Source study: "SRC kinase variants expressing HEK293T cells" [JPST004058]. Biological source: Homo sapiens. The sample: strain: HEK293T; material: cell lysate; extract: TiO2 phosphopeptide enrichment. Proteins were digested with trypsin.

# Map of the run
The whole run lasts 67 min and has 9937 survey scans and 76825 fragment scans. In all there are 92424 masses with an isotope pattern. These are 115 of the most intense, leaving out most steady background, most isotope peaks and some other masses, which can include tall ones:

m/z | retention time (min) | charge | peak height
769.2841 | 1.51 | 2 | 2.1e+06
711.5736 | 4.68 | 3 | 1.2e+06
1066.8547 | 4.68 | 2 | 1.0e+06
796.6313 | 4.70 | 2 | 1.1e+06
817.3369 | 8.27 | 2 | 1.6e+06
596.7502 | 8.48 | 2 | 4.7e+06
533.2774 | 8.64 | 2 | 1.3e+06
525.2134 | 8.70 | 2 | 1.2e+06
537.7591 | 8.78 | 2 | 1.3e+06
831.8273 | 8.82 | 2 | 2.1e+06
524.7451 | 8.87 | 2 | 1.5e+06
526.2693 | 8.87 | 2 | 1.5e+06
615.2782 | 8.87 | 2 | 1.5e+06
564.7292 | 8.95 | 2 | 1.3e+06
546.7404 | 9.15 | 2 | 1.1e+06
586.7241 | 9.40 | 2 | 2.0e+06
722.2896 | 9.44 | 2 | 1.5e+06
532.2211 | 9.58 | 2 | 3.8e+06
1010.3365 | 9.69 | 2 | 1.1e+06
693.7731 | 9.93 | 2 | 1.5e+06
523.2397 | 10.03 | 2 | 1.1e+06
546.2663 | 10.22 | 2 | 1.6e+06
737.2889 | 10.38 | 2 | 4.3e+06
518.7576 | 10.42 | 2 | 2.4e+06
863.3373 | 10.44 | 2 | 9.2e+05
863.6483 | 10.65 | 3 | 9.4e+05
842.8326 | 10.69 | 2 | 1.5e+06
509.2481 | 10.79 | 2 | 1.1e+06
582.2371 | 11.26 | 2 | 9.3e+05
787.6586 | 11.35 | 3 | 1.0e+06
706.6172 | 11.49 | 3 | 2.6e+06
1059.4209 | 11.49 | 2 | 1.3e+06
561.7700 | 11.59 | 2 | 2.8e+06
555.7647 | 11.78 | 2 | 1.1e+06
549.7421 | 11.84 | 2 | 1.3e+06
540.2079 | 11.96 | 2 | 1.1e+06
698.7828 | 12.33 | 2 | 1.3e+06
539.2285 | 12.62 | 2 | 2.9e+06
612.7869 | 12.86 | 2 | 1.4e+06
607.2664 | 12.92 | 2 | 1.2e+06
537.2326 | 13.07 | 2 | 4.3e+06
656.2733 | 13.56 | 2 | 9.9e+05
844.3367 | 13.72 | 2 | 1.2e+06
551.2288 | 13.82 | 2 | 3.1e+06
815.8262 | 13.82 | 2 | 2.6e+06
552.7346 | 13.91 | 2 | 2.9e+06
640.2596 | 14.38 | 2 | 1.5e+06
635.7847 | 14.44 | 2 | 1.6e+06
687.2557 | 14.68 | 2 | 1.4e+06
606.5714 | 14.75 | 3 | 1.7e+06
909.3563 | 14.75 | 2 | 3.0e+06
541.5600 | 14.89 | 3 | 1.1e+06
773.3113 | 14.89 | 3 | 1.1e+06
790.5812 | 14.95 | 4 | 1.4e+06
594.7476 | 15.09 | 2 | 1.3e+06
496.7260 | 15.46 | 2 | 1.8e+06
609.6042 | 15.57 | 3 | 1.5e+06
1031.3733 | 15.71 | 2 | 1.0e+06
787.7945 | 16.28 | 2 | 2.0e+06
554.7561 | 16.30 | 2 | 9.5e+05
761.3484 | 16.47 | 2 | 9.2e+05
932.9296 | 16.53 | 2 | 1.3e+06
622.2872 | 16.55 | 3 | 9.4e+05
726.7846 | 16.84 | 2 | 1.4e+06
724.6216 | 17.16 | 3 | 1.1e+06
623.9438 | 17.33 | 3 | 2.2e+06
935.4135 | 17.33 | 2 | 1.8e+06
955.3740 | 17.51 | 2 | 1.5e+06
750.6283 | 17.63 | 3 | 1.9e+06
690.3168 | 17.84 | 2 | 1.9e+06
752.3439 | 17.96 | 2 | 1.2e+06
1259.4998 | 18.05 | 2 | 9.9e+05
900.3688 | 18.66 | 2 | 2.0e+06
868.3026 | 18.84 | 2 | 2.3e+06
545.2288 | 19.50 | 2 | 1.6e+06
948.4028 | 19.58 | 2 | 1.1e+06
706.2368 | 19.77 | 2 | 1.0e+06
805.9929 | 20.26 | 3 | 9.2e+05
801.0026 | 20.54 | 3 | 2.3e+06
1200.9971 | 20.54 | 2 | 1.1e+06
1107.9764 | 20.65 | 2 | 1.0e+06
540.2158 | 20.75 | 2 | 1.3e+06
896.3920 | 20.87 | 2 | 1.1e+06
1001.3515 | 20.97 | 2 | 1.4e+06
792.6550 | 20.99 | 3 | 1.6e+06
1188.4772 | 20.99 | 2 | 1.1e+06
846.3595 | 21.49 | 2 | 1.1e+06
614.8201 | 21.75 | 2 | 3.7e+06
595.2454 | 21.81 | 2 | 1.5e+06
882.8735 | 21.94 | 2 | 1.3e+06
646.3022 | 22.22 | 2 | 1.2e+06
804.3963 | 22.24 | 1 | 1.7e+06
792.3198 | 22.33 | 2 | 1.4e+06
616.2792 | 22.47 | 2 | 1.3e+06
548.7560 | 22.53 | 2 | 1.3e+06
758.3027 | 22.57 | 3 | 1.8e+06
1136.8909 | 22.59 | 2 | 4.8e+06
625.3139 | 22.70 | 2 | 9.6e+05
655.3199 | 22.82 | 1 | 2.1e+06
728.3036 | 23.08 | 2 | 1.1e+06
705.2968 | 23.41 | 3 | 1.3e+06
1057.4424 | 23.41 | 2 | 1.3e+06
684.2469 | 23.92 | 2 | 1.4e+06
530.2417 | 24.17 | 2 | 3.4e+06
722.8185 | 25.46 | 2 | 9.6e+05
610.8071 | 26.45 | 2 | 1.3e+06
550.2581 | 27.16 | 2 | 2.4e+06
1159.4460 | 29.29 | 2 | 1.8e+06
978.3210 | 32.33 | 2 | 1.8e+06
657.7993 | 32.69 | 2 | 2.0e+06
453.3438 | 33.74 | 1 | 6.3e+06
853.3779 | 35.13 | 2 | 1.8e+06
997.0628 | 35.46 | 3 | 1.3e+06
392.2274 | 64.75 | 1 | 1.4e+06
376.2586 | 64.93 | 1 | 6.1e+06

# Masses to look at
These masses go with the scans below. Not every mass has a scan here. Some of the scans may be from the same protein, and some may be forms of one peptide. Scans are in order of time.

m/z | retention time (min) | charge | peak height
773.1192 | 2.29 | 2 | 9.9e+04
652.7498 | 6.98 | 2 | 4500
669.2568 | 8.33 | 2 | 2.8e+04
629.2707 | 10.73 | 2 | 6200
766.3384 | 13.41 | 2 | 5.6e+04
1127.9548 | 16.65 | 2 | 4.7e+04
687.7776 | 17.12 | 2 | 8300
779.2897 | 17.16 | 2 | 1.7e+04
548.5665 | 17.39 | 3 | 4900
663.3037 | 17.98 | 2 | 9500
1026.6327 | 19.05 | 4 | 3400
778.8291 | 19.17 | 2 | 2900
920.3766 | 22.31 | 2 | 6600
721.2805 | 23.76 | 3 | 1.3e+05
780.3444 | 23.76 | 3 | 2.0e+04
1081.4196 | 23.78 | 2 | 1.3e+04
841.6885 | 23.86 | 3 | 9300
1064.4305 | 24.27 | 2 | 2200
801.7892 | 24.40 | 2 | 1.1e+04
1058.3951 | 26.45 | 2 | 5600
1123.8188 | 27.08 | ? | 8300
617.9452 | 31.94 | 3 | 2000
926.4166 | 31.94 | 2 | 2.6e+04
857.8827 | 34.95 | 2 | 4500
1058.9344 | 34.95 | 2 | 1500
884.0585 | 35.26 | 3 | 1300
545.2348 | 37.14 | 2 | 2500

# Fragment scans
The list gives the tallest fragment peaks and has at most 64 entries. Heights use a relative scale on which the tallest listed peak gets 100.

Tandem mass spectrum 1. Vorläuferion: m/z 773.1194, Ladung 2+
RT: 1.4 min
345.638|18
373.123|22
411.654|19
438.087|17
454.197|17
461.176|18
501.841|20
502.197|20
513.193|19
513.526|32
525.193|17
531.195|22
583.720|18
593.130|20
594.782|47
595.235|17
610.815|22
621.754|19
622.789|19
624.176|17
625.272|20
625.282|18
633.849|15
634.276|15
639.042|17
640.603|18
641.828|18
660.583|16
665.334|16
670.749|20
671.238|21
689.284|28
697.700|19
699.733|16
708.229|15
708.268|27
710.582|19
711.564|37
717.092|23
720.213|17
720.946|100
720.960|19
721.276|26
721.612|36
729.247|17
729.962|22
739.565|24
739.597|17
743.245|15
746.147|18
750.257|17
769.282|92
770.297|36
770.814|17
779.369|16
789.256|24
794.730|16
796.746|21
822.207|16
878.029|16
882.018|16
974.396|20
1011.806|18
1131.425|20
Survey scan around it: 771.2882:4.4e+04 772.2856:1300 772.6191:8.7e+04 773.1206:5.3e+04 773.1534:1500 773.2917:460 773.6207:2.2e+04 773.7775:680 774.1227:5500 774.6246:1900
What each peak is: no ion series assigned
Best match: unidentified

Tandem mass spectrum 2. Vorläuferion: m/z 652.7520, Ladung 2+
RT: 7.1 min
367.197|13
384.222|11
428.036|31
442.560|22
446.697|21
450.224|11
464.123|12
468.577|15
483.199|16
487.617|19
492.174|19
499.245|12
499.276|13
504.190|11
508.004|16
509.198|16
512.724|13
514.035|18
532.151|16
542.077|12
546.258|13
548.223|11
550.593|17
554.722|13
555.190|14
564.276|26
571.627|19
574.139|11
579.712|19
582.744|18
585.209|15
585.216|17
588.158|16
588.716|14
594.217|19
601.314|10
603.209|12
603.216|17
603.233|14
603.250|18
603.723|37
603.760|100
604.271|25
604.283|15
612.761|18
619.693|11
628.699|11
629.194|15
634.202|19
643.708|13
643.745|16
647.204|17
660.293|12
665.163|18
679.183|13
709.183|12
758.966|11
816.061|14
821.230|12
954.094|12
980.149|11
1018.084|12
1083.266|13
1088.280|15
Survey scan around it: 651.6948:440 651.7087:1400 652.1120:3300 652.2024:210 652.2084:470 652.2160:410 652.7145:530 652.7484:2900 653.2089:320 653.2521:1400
What each peak is: 660.293 [y6] | 504.190 [y9-H3PO4++] | 492.174 [b9-H2O++] | 603.760 [precursor-H3PO4++] | 643.745 [precursor-H2O++]
Best match: AKS[Phospho]PT[Phospho]PDGSER
Match probability: 55%
Could also be: something unlisted - 45%
Protein: YTH domain-containing protein 1 (YTHDC1, Q96MU7), if the peptide is right

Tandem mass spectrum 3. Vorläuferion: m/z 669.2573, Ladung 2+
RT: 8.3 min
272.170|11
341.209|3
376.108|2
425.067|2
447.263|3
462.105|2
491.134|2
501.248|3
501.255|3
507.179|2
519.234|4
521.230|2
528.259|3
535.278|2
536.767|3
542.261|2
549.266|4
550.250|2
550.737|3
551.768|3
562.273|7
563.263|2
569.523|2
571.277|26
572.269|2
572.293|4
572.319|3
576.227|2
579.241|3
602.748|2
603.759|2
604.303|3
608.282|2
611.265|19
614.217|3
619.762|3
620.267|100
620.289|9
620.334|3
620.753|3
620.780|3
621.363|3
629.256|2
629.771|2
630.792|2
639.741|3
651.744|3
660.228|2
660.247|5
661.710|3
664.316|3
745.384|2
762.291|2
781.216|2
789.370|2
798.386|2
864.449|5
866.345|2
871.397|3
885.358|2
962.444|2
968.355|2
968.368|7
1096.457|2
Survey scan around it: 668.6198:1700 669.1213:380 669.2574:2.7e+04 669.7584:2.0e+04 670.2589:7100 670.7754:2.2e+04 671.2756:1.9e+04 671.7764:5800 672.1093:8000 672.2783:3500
What each peak is: 272.170 [y2 +PR] | 762.291 [y6] | 376.108 [b3 +S[Phospho]AH] | 576.227 [b5 +TV] | 535.278 [y5-H3PO4] | 664.316 [y6-H3PO4] | 864.449 [y8-H3PO4] | 501.248 [y9-H3PO4++] | 536.767 [y10-H3PO4++] | 968.368 [b9-H3PO4] | 620.267 [precursor-H3PO4++] | 660.247 [precursor-H2O++]
Best match: S[Phospho]AHTVEHGS[Phospho]PR
Match probability: 98%
Protein: Scavenger receptor class F member 2 (SCARF2, Q96GP6)

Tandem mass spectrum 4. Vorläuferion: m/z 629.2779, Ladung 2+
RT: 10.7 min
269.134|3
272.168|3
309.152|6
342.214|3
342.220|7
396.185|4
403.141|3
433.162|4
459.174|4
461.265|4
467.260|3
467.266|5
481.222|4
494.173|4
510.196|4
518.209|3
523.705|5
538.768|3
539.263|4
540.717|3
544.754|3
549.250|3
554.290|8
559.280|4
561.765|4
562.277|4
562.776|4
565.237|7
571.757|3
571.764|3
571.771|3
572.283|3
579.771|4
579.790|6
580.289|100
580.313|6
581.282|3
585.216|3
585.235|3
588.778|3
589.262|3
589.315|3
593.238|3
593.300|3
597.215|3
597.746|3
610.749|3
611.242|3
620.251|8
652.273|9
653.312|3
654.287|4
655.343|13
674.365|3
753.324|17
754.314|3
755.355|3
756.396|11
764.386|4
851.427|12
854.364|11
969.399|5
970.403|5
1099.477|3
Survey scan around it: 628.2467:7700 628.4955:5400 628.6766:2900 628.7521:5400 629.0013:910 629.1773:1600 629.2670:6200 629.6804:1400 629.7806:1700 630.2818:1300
What each peak is: 764.386 [y7] | 851.427 [y8 +S] | 538.768 [y10++ +PQ] | 494.173 [b4] | 559.280 [y5-NH3] | 309.152 [b3-H3PO4] | 396.185 [b4-H3PO4] | 580.289 [precursor-H3PO4++]
Best match: T[Phospho]PQSSTSSVQR
Match probability: 40%
Could also be: something unlisted - 60%
Protein: Sex comb on midleg-like protein 2 (SCML2, Q9UQR0), if the peptide is right

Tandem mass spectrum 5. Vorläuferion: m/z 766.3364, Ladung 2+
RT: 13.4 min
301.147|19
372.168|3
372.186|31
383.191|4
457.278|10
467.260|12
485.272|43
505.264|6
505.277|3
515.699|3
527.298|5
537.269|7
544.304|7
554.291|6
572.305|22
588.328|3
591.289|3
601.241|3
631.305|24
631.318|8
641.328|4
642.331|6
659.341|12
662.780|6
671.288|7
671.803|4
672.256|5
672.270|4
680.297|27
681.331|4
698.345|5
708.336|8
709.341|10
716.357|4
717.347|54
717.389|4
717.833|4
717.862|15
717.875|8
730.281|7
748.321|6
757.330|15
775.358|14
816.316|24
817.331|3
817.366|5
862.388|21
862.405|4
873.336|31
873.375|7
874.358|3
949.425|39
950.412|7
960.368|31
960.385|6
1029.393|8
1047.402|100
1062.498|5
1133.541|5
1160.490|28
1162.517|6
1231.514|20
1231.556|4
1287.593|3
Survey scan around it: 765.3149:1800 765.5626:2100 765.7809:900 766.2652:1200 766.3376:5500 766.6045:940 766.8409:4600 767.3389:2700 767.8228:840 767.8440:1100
What each peak is: 505.264 [y4] | 672.256 [y5 +S[Phospho]] | 816.316 [y7 +SG] | 873.336 [y8 +G] | 960.368 [y9 +S] | 1047.402 [y10 +S] | 1160.490 [y11 +L] | 1231.514 [y12 +A] | 680.297 [y13++ +Q] | 301.147 [b3 +TAQ] | 372.186 [b4 +A] | 485.272 [b5 +L] | 572.305 [b6 +S] | 659.341 [b7 +S] | 716.357 [b8 +G] | 631.305 [y6-H3PO4] | 775.358 [y8-H3PO4] | 862.388 [y9-H3PO4] | 949.425 [y10-H3PO4] | 1029.393 [y10-H2O] | 515.699 [y10-NH3++] | 1062.498 [y11-H3PO4] | 1133.541 [y12-H3PO4] | 671.288 [y13-H2O++] | 467.260 [b5-H2O] | 554.291 [b6-H2O] | 641.328 [b7-H2O] | 698.345 [b8-H2O] | 1287.593 [b14-H3PO4] | 457.278 [a5] | 717.347 [precursor-H3PO4++] | 757.330 [precursor-H2O++]
Best match: TAQALSSGSGS[Phospho]QETK
Match probability: 85%
Could also be: TAQALSSGSGSQET[Phospho]K - 5%; TAQALSSGS[Phospho]GSQETK - 5%
The doubt is over which residue is modified.
Protein: Serine/threonine-protein kinase OSR1 (OXSR1, O95747)

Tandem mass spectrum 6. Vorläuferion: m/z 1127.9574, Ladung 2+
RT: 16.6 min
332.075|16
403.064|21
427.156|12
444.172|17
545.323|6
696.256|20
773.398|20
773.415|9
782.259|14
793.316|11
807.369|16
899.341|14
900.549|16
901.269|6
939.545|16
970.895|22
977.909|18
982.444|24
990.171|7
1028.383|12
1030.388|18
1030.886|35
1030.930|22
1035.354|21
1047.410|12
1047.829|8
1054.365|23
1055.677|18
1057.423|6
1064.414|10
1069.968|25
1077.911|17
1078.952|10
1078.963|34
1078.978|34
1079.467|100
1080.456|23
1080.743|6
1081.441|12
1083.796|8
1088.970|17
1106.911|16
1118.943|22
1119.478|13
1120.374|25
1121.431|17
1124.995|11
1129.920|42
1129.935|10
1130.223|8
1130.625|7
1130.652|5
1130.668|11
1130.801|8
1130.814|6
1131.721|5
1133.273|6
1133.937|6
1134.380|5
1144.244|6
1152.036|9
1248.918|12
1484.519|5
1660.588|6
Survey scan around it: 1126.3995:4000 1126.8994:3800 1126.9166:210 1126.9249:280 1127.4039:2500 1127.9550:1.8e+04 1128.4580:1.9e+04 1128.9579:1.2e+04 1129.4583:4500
What each peak is: no ion series assigned
Best match: unassigned

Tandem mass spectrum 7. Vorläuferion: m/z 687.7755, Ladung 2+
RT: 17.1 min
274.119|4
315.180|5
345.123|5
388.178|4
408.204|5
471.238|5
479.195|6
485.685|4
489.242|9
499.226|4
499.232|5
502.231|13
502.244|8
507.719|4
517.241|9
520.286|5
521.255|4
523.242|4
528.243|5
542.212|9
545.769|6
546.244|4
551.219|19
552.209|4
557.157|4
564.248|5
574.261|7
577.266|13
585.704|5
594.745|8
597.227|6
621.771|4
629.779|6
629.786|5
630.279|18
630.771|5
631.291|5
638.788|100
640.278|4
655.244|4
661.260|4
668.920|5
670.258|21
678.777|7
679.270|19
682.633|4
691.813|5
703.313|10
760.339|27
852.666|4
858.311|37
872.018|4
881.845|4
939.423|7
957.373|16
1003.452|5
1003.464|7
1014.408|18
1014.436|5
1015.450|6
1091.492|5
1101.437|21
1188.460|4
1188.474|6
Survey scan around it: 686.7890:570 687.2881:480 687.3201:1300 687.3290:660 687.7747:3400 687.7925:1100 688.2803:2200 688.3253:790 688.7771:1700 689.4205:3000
What each peak is: 577.266 [y7] | 858.311 [y10 +GGS[Phospho]] | 957.373 [y11 +V] | 479.195 [y11++] | 1014.408 [y12 +G] | 1101.437 [y13 +S] | 551.219 [y13++] | 1188.460 [y14 +S] | 594.745 [y14++] | 274.119 [b2 +WS] | 517.241 [b5 +SGV] | 574.261 [b6 +G] | 631.291 [b7 +G] | 502.231 [y6-H2O] | 703.313 [y9-H3PO4] | 760.339 [y10-H3PO4] | 1003.452 [y13-H3PO4] | 542.212 [y13-H2O++] | 499.232 [b5-H2O] | 638.788 [precursor-H3PO4++] | 678.777 [precursor-H2O++] | 679.270 [precursor-NH3++]
Best match: WSSGVGGS[Phospho]GGGSSGR
Match probability: 90%
Protein: E3 ubiquitin-protein ligase UBR5 (UBR5, O95071)

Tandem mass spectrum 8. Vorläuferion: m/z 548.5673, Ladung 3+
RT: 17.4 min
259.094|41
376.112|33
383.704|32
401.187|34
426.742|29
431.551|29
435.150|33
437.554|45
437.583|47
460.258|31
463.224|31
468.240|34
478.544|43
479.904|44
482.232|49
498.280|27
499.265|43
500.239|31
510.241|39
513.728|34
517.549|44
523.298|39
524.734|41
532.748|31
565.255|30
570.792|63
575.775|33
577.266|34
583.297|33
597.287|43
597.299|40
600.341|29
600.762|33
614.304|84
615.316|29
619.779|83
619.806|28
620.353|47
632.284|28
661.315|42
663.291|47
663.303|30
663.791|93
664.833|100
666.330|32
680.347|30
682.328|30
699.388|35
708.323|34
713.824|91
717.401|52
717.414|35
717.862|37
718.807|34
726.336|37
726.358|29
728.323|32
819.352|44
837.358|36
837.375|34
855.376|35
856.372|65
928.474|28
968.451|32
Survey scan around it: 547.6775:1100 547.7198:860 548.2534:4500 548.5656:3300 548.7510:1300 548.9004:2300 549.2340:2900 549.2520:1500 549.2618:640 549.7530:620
What each peak is: 532.748 [y9++] | 619.779 [y11++ +SS] | 663.291 [y12++ +S] | 713.824 [y13++ +T] | 583.297 [y5-NH3] | 680.347 [y6-NH3] | 383.704 [y7-H3PO4++] | 570.792 [y11-H3PO4++] | 614.304 [y12-H3PO4++] | 664.833 [y13-H3PO4++]
Best match: GC[Carbamidomethyl]TSSSSLS[Phospho]PPRGDR
Match probability: 85%
Could also be: something unlisted - 15%
Protein: RNA-binding region-containing protein 3 (RNPC3, Q96LT9)

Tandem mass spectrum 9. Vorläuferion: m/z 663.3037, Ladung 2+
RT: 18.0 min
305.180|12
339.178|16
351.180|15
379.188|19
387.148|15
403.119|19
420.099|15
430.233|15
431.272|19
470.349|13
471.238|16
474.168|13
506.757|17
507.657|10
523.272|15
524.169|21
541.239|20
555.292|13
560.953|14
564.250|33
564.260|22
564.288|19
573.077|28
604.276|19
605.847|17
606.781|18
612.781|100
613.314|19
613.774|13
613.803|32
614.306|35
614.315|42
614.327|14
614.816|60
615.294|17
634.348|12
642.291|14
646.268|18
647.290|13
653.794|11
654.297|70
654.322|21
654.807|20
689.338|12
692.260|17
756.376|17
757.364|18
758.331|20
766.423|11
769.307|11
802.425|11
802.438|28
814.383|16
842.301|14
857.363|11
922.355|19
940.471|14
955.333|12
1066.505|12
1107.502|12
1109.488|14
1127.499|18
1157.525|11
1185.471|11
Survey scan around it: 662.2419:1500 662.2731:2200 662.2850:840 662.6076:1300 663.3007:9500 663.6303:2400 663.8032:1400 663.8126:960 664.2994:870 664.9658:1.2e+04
What each peak is: 305.180 [y3 +SAK] | 634.348 [y6 +TEV] | 802.425 [y8 +PA] | 1127.499 [y11 +TGS[Phospho]] | 564.250 [y11++] | 612.781 [y12++ +P] | 524.169 [b5] | 692.260 [b7 +PA] | 922.355 [b9 +TE] | 1109.488 [y11-H2O] | 604.276 [y12-NH3++] | 614.315 [precursor-H3PO4++] | 654.297 [precursor-H2O++] | 614.816 [precursor-H3PO4++ M+1]
Best match: TPTGS[Phospho]PATEVSAK
Match probability: 95%
Could also be: TPT[Phospho]GSPATEVSAK - 5%
The doubt is over which residue is modified.
Protein: Lysine-specific demethylase 2B (KDM2B, Q8NHM5)

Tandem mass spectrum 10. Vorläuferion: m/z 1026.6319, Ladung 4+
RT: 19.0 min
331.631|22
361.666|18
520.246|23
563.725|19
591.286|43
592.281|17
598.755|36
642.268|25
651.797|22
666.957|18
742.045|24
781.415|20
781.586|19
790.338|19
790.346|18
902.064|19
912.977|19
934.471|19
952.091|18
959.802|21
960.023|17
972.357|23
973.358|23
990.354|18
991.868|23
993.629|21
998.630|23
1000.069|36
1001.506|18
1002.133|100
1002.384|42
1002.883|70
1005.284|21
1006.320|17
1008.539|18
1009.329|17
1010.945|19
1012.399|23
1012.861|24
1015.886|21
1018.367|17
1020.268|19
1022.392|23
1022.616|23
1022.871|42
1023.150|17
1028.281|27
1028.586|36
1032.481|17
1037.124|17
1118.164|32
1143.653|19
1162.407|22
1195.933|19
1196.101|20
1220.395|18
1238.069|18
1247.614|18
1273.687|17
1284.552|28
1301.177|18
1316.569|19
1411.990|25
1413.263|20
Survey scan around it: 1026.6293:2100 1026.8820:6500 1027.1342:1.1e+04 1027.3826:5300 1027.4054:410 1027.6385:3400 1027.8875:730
What each peak is: 520.246 [y5] | 591.286 [y6 +A] | 361.666 [y7++ +M] | 331.631 [b6++] | 598.755 [b12++] | 642.268 [b13++ +S] | 790.338 [b16++ +PAQ] | 1002.384 [b19++ +S[Phospho]PC[Carbamidomethyl]] | 1002.133 [precursor-H3PO4++++] | 1002.883 [b19++ M+1]
Best match: HNSDAHSTTSSASPAQS[Phospho]PC[Carbamidomethyl]YSNQSDDGSDT[Phospho]EMASGSNR
Match probability: 25%
Could also be: HNSDAHSTTSSASPAQS[Phospho]PC[Carbamidomethyl]YSNQSDDGS[Phospho]DTEMASGSNR - 10%; something unlisted - 65%
The doubt is over which residue is modified.
Protein: SIN3-HDAC complex-associated factor (SINHCAF, Q9NP50), if the peptide is right

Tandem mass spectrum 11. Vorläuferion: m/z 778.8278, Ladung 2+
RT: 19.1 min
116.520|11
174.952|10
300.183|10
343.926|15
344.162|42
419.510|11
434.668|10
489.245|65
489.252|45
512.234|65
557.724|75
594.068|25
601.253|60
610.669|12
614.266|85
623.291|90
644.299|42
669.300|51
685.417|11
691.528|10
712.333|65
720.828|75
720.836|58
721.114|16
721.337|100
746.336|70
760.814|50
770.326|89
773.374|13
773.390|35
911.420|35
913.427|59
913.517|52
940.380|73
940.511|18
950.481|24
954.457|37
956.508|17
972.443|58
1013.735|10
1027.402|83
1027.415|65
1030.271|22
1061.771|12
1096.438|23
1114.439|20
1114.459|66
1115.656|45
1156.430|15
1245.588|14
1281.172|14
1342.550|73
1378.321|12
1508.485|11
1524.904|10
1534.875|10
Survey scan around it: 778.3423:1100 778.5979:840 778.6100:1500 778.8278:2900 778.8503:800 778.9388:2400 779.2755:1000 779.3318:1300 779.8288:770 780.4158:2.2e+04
What each peak is: 773.374 [y7] | 940.380 [y8 +S[Phospho]] | 1027.415 [y9 +S] | 1114.439 [y10 +S] | 557.724 [y10++] | 614.266 [y11++ +L] | 1342.550 [y12 +D] | 1156.430 [b11] | 1096.438 [y10-H2O] | 512.234 [b5-H2O] | 770.326 [precursor-NH3++]
Best match: VDDLSSS[Phospho]PTSSPER
Match probability: 75%
Could also be: VDDLSS[Phospho]SPTSSPER - 10%; VDDLS[Phospho]SSPTSSPER - 5%
The doubt is over which residue is modified.
Protein: DDB1- and CUL4-associated factor 5 (DCAF5, Q96JK2)

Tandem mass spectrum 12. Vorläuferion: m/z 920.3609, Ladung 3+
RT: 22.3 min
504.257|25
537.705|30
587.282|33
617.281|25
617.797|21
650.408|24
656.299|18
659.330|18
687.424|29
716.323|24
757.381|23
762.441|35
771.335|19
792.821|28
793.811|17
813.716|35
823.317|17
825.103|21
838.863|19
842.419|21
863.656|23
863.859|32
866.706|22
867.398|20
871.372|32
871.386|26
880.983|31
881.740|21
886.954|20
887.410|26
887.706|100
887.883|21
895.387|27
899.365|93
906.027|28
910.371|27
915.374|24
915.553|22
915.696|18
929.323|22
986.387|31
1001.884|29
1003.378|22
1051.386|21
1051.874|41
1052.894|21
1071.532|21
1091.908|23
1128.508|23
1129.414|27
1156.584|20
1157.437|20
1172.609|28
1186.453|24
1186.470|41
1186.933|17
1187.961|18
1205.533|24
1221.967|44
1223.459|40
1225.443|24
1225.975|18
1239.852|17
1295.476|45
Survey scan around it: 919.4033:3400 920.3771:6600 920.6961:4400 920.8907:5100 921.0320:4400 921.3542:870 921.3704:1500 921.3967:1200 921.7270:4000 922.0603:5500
What each peak is: 871.372 [y7] | 986.387 [y8 +D] | 1157.437 [y19++] | 863.656 [y22+++ +M[Oxidation]AG] | 659.330 [b7] | 617.281 [b12++] | 1052.894 [b19++] | 1225.443 [b22++ +TDE] | 929.323 [y15-NH3++] | 1001.884 [y17-H3PO4++] | 867.398 [b9-H2O] | 716.323 [b14-H3PO4++] | 887.706 [precursor-H3PO4+++]
Best match: GLM[Oxidation]AGGRPEGQYS[Phospho]EDEDTDTDEYK
Match probability: 55%
Could also be: GLM[Oxidation]AGGRPEGQY[Phospho]SEDEDTDTDEYK - 35%
The doubt is over which residue is modified.
Protein: Chaperone Ric-8A (RIC8A, Q9NPQ8)

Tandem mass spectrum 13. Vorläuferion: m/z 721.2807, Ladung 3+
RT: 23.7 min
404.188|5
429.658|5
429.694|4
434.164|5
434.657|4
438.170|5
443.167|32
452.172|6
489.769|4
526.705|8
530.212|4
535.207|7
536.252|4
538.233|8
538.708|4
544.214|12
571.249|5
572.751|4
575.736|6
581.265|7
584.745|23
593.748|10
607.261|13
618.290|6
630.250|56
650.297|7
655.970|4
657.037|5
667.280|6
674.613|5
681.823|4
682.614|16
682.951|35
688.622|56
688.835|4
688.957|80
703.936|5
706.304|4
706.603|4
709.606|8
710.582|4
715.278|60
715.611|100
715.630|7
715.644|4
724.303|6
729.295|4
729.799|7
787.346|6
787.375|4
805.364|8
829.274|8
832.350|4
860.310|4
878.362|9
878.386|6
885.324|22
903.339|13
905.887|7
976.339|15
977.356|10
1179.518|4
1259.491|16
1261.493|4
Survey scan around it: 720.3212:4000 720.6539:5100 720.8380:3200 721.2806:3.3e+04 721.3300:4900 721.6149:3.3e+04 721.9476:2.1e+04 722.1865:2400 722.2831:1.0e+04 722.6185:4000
What each peak is: 829.274 [y6] | 976.339 [y7 +F] | 1259.491 [y10 +PSV] | 630.250 [y10++] | 729.295 [y12++ +PT] | 538.233 [b4] | 903.339 [b7 +S[Phospho]PT] | 452.172 [b7++] | 544.214 [b9++ +PS] | 593.748 [b10++ +V] | 667.280 [b11++ +F] | 724.303 [b12++ +N] | 878.362 [y7-H3PO4] | 581.265 [y10-H3PO4++] | 832.350 [y14-H3PO4++] | 607.261 [b5-H3PO4] | 805.364 [b7-H3PO4] | 885.324 [b7-H2O] | 443.167 [b7-H2O++] | 535.207 [b9-H2O++] | 584.745 [b10-H2O++] | 618.290 [b11-H3PO4++] | 688.622 [precursor-H3PO4+++] | 715.278 [precursor-H2O+++] | 715.611 [precursor-NH3+++] | 688.957 [precursor-H3PO4+++ M+1]
Best match: ERDHS[Phospho]PTPSVFNS[Phospho]DEER
Match probability: 99%
Protein: Pre-mRNA 3'-end-processing factor FIP1 (FIP1L1, Q6UN15)

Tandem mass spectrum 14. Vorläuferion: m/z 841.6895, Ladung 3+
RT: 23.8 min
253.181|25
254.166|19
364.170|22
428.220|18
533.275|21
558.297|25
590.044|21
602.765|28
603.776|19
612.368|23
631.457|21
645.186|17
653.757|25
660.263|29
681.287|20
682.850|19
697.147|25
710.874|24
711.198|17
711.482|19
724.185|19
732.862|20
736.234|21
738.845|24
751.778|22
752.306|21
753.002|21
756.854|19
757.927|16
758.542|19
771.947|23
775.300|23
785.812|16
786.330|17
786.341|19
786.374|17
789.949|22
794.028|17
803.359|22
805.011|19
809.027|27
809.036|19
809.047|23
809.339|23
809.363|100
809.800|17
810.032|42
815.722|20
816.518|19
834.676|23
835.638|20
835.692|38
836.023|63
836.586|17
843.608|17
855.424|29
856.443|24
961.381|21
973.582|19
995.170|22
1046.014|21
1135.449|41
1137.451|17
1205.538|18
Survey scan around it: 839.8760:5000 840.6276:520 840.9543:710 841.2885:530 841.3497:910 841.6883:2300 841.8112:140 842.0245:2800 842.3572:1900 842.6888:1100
What each peak is: no ion series assigned
Best match: unassigned

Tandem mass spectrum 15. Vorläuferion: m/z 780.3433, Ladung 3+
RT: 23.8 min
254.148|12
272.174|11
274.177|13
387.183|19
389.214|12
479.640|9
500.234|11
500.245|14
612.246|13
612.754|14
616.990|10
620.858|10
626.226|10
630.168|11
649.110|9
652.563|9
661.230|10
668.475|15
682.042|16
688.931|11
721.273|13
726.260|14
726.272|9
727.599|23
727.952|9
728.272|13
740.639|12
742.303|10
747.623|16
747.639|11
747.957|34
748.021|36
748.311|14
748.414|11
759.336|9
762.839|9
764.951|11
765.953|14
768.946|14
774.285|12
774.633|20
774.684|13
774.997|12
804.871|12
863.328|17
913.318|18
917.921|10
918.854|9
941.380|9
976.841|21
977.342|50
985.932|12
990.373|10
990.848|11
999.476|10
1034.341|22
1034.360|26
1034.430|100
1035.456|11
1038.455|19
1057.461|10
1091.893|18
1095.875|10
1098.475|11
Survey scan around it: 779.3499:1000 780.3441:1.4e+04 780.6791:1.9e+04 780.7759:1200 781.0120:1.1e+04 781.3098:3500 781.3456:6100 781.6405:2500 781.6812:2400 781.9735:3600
What each peak is: 272.174 [y2 +PR] | 999.476 [y9] | 500.245 [y9++] | 1034.430 [b18++]
Best match: MPTQSEEEKLS[Phospho]PSPTTEDPR
Match probability: 55%
Could also be: something unlisted - 45%
Protein: Metastasis-associated protein MTA3 (MTA3, Q9BTC8), if the peptide is right

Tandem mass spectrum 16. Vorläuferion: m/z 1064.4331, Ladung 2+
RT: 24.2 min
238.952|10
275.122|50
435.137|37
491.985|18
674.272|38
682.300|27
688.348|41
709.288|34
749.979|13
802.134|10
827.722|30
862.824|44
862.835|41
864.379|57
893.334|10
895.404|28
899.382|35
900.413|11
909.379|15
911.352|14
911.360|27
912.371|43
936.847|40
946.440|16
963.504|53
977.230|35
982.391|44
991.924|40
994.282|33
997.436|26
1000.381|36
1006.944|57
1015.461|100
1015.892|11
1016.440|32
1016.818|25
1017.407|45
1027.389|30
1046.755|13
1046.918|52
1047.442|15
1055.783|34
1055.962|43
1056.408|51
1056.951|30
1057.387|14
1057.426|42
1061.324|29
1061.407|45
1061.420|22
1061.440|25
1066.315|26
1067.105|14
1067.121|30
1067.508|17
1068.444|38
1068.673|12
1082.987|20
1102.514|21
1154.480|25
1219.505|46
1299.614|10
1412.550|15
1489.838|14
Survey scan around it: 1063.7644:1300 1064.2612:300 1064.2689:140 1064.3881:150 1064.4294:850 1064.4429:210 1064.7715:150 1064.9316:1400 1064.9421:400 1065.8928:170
What each peak is: 1061.420 [y10] | 709.288 [b7] | 911.360 [b9 +SD] | 1154.480 [b12 +GVS] | 982.391 [y20-NH3++] | 893.334 [b9-H2O] | 1015.461 [precursor-H3PO4++]
Best match: FSGISGC[Carbamidomethyl]SDGVSQEGS[Phospho]ASSTK
Match probability: 15%
Could also be: FSGISGC[Carbamidomethyl]SDGVSQEGSASS[Phospho]TK - 15%; FSGISGC[Carbamidomethyl]SDGVSQEGSAS[Phospho]STK - 15%; FSGISGC[Carbamidomethyl]SDGVSQEGSASST[Phospho]K - 10%; something unlisted - 45%
The doubt is over which residue is modified.
Protein: Rapamycin-insensitive companion of mTOR (RICTOR, Q6R327), if the peptide is right

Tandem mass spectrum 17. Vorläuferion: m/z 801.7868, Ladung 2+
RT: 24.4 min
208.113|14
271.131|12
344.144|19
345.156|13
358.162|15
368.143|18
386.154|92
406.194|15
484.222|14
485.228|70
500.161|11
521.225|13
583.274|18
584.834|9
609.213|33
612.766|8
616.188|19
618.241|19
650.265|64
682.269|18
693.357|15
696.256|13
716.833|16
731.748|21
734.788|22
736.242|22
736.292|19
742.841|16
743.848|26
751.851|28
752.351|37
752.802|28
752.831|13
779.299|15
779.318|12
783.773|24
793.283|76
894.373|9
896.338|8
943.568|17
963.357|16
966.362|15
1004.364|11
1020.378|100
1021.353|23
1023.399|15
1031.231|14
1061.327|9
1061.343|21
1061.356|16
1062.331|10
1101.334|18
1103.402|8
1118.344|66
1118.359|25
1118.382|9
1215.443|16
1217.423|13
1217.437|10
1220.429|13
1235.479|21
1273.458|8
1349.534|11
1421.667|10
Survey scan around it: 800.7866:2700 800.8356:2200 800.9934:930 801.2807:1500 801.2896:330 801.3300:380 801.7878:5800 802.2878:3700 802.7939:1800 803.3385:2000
What each peak is: 406.194 [y3 +C[Carbamidomethyl]AR] | 1004.364 [y7] | 1103.402 [y8 +V] | 1217.437 [y10 +GG] | 500.161 [b5] | 345.156 [b4-H3PO4] | 752.802 [precursor-H3PO4++] | 793.283 [precursor-NH3++]
Best match: T[Phospho]GFGGVS[Phospho]C[Carbamidomethyl]DRC[Carbamidomethyl]AR
Match probability: 40%
Could also be: something unlisted - 60%
Protein: Laminin subunit alpha-2 (LAMA2, P24043), if the peptide is right

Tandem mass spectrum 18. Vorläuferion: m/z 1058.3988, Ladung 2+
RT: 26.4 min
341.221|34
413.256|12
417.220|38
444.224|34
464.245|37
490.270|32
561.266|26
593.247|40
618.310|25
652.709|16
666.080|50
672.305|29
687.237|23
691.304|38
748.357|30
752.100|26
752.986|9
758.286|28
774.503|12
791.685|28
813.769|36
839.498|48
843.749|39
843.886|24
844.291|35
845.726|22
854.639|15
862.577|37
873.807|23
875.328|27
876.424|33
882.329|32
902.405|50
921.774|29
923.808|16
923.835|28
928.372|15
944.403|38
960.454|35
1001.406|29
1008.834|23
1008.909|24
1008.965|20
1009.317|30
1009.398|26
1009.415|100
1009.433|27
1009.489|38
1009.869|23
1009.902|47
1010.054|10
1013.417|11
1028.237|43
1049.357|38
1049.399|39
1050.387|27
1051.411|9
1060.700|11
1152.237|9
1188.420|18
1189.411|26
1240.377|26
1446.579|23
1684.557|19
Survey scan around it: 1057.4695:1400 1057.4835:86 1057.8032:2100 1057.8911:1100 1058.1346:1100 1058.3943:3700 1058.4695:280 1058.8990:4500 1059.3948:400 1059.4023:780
What each peak is: 561.266 [y4] | 1188.420 [y9] | 923.808 [y15++] | 341.221 [b4] | 928.372 [b9] | 1684.557 [b15] | 672.305 [y5-H2O] | 843.749 [y13-H2O++] | 1009.398 [precursor-H3PO4++] | 1049.399 [precursor-H2O++]
Best match: GLVAAYS[Phospho]GESDS[Phospho]EEEQER
Match probability: 70%
Could also be: GLVAAYS[Phospho]GES[Phospho]DSEEEQER - 15%; something unlisted - 15%
The doubt is over which residue is modified.
Protein: RNA-binding protein 10 (RBM10, P98175)

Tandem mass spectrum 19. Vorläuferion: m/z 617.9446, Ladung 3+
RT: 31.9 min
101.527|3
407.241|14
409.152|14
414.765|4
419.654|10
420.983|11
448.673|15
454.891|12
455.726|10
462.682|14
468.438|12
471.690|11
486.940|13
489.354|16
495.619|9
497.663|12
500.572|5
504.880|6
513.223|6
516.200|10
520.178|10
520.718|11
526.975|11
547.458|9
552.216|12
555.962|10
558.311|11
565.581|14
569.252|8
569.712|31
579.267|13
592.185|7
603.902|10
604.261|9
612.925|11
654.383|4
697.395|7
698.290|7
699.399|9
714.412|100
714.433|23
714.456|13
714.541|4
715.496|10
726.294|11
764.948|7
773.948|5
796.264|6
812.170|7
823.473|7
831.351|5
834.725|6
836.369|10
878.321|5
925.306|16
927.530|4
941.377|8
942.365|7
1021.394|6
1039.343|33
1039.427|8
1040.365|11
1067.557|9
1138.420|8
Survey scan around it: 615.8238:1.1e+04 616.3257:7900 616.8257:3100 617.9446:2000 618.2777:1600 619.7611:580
What each peak is: 714.412 [y6] | 407.241 [y7++ +V] | 927.530 [y8 +N] | 796.264 [b7] | 925.306 [b8 +E] | 1039.343 [b9 +N] | 520.178 [b9++] | 1138.420 [b10 +V] | 569.712 [b10++] | 697.395 [y6-NH3] | 592.185 [b5-H2O] | 569.252 [b6-H3PO4] | 698.290 [b7-H3PO4] | 941.377 [b9-H3PO4] | 520.718 [b10-H3PO4++]
Best match: GRNDS[Phospho]GEENVPLDLTR
Match probability: 90%
Protein: Rapamycin-insensitive companion of mTOR (RICTOR, Q6R327)

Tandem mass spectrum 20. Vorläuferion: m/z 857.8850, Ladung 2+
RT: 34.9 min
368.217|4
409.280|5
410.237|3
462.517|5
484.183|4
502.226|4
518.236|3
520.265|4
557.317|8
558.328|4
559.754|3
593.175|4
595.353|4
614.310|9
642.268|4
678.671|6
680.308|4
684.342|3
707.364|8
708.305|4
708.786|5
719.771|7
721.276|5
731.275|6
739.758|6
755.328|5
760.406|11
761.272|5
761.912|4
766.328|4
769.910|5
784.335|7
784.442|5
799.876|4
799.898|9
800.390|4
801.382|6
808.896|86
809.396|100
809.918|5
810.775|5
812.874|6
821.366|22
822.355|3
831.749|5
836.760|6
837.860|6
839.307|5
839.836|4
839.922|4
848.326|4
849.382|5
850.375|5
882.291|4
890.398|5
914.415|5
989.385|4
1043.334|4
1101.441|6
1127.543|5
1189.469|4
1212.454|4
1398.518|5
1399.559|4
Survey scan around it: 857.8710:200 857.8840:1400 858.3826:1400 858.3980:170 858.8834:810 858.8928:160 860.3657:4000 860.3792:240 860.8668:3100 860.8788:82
What each peak is: 557.317 [y4] | 821.366 [y6 +PS[Phospho]] | 1101.441 [y8 +LS[Phospho]] | 708.305 [y12++] | 614.310 [b7] | 890.398 [y7-H3PO4] | 642.268 [y10-H2O++] | 808.896 [precursor-H3PO4++] | 849.382 [precursor-NH3++] | 809.396 [precursor-H3PO4++ M+1]
Best match: GEIGGLSLS[Phospho]PS[Phospho]PERR
Match probability: 90%
Protein: Scavenger receptor class F member 2 (SCARF2, Q96GP6)

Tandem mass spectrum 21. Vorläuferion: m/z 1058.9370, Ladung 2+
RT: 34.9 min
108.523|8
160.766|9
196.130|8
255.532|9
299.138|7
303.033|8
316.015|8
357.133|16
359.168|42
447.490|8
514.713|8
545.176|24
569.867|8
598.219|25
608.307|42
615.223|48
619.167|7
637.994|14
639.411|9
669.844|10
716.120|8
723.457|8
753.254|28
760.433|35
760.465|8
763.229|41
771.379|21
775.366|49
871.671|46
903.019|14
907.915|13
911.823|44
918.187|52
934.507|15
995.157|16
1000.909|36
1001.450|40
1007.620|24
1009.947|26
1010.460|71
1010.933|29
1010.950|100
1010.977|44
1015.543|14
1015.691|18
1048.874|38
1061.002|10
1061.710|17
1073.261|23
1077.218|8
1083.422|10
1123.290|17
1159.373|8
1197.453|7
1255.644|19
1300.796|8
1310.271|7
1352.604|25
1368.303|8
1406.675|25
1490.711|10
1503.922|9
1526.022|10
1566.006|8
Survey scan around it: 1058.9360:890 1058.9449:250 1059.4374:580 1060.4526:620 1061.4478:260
What each peak is: 608.307 [y5] | 771.379 [y6 +Y] | 359.168 [b3 +RSD] | 753.254 [b7-H3PO4] | 1159.373 [b10-NH3] | 1009.947 [precursor-H3PO4++]
Best match: RSDSAS[Phospho]S[Phospho]EPVGIYQGFEK
Match probability: 30%
Could also be: RSDS[Phospho]ASS[Phospho]EPVGIYQGFEK - 20%; RSDS[Phospho]AS[Phospho]SEPVGIYQGFEK - 5%; something unlisted - 45%
The doubt is over which residue is modified.
Protein: Protein kinase C delta type (PRKCD, Q05655), if the peptide is right

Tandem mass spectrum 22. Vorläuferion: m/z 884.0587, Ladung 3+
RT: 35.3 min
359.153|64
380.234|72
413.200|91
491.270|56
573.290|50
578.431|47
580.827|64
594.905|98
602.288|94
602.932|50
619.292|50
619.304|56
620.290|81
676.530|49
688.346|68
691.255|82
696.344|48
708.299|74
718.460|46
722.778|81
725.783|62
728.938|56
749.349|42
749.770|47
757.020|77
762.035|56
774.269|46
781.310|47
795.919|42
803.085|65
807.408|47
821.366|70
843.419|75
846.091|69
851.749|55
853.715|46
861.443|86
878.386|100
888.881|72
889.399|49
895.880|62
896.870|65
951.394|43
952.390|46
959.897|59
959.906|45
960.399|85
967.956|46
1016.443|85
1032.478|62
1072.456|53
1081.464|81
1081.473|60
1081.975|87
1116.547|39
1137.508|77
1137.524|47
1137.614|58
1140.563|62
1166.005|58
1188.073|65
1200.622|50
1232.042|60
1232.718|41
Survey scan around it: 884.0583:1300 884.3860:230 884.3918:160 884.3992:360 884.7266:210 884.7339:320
What each peak is: 619.304 [y5] | 725.783 [y12++] | 895.880 [y15++ +PSR] | 1137.508 [y19++] | 821.366 [y21+++ +ST] | 619.292 [b6] | 1200.622 [b11] | 959.897 [b17++] | 1016.443 [b18++ +I] | 602.288 [y5-NH3] | 359.153 [b4-H2O] | 843.419 [b8-NH3] | 951.394 [b17-NH3++] | 1072.456 [b19-NH3++] | 878.386 [precursor-NH3+++] | 960.399 [b17++ M+1]
Best match: STSTLEIQPSRAS[Phospho]PTS[Phospho]DIESVER
Match probability: 50%
Could also be: STSTLEIQPSRAS[Phospho]PT[Phospho]SDIESVER - 15%; STSTLEIQPSRASPT[Phospho]S[Phospho]DIESVER - 10%; something unlisted - 25%
The doubt is over which residue is modified.
Protein: DDB1- and CUL4-associated factor 5 (DCAF5, Q96JK2), if the peptide is right

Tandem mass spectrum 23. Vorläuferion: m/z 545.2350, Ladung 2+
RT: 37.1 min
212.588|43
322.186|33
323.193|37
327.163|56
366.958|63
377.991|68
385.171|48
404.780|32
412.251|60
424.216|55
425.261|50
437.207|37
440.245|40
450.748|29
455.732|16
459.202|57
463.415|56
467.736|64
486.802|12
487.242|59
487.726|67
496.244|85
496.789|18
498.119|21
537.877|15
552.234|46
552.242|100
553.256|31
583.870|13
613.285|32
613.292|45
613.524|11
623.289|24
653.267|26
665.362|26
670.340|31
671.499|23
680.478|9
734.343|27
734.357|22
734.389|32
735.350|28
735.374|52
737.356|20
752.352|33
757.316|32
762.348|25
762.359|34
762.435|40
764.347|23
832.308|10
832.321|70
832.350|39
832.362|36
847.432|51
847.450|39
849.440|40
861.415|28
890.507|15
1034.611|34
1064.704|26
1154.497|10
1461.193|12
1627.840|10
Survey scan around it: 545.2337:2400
What each peak is: 322.186 [y2 +FR] | 437.207 [y3 +D] | 552.242 [y4 +D] | 832.321 [y6 +S[Phospho]L] | 653.267 [b6] | 734.343 [y6-H3PO4] | 847.432 [y7-H3PO4] | 424.216 [y7-H3PO4++] | 467.736 [y8-H3PO4++] | 327.163 [b4-H3PO4] | 440.245 [b5-H3PO4] | 496.244 [precursor-H3PO4++]
Best match: GSLS[Phospho]LDDFR
Match probability: 99%
Protein: Sorting nexin-14 (SNX14, Q9Y5W7)

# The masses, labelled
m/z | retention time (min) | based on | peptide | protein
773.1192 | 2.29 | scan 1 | no label | -
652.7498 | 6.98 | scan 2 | AKS[Phospho]PT[Phospho]PDGSER (uncertain) | YTHDC1, if the peptide is right
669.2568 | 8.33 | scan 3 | S[Phospho]AHTVEHGS[Phospho]PR | SCARF2
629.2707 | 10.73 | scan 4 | T[Phospho]PQSSTSSVQR (only a guess) | SCML2, if the peptide is right
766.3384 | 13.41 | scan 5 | TAQALSSGSGS[Phospho]QETK (site uncertain) | OXSR1
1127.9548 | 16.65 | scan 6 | no label | -
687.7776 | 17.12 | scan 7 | WSSGVGGS[Phospho]GGGSSGR | UBR5
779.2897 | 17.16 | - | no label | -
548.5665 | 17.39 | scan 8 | GC[Carbamidomethyl]TSSSSLS[Phospho]PPRGDR | RNPC3
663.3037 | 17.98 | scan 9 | TPTGS[Phospho]PATEVSAK (site uncertain) | KDM2B
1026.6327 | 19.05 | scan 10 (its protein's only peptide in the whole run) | HNSDAHSTTSSASPAQS[Phospho]PC[Carbamidomethyl]YSNQSDDGSDT[Phospho]EMASGSNR (only a guess) | SINHCAF, if the peptide is right (rests on one peptide)
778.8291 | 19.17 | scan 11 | VDDLSSS[Phospho]PTSSPER (site uncertain) | DCAF5
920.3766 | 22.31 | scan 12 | GLM[Oxidation]AGGRPEGQYS[Phospho]EDEDTDTDEYK (site uncertain) | RIC8A
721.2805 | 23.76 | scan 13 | ERDHS[Phospho]PTPSVFNS[Phospho]DEER | FIP1L1
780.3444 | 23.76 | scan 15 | MPTQSEEEKLS[Phospho]PSPTTEDPR (uncertain) | MTA3, if the peptide is right
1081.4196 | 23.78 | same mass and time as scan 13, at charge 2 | ERDHS[Phospho]PTPSVFNS[Phospho]DEER | FIP1L1
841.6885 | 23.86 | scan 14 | no label | -
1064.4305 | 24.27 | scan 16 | FSGISGC[Carbamidomethyl]SDGVSQEGS[Phospho]ASSTK (only a guess) | RICTOR, if the peptide is right
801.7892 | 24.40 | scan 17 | T[Phospho]GFGGVS[Phospho]C[Carbamidomethyl]DRC[Carbamidomethyl]AR (only a guess) | LAMA2, if the peptide is right
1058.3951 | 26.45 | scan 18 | GLVAAYS[Phospho]GESDS[Phospho]EEEQER (site uncertain) | RBM10
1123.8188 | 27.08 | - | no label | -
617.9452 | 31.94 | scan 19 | GRNDS[Phospho]GEENVPLDLTR | RICTOR
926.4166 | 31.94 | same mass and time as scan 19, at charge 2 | GRNDS[Phospho]GEENVPLDLTR | RICTOR
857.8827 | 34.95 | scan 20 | GEIGGLSLS[Phospho]PS[Phospho]PERR | SCARF2
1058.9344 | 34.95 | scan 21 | RSDSAS[Phospho]S[Phospho]EPVGIYQGFEK (only a guess) | PRKCD, if the peptide is right
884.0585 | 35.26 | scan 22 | STSTLEIQPSRAS[Phospho]PTS[Phospho]DIESVER (uncertain) | DCAF5, if the peptide is right
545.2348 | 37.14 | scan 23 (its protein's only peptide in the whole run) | GSLS[Phospho]LDDFR | SNX14 (rests on one peptide)

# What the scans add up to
- Scans 3 and 20: 2 peptides of Scavenger receptor class F member 2 (SCARF2, Q96GP6). These scans cover residues 643-657 and 710-720 of its 871 residues.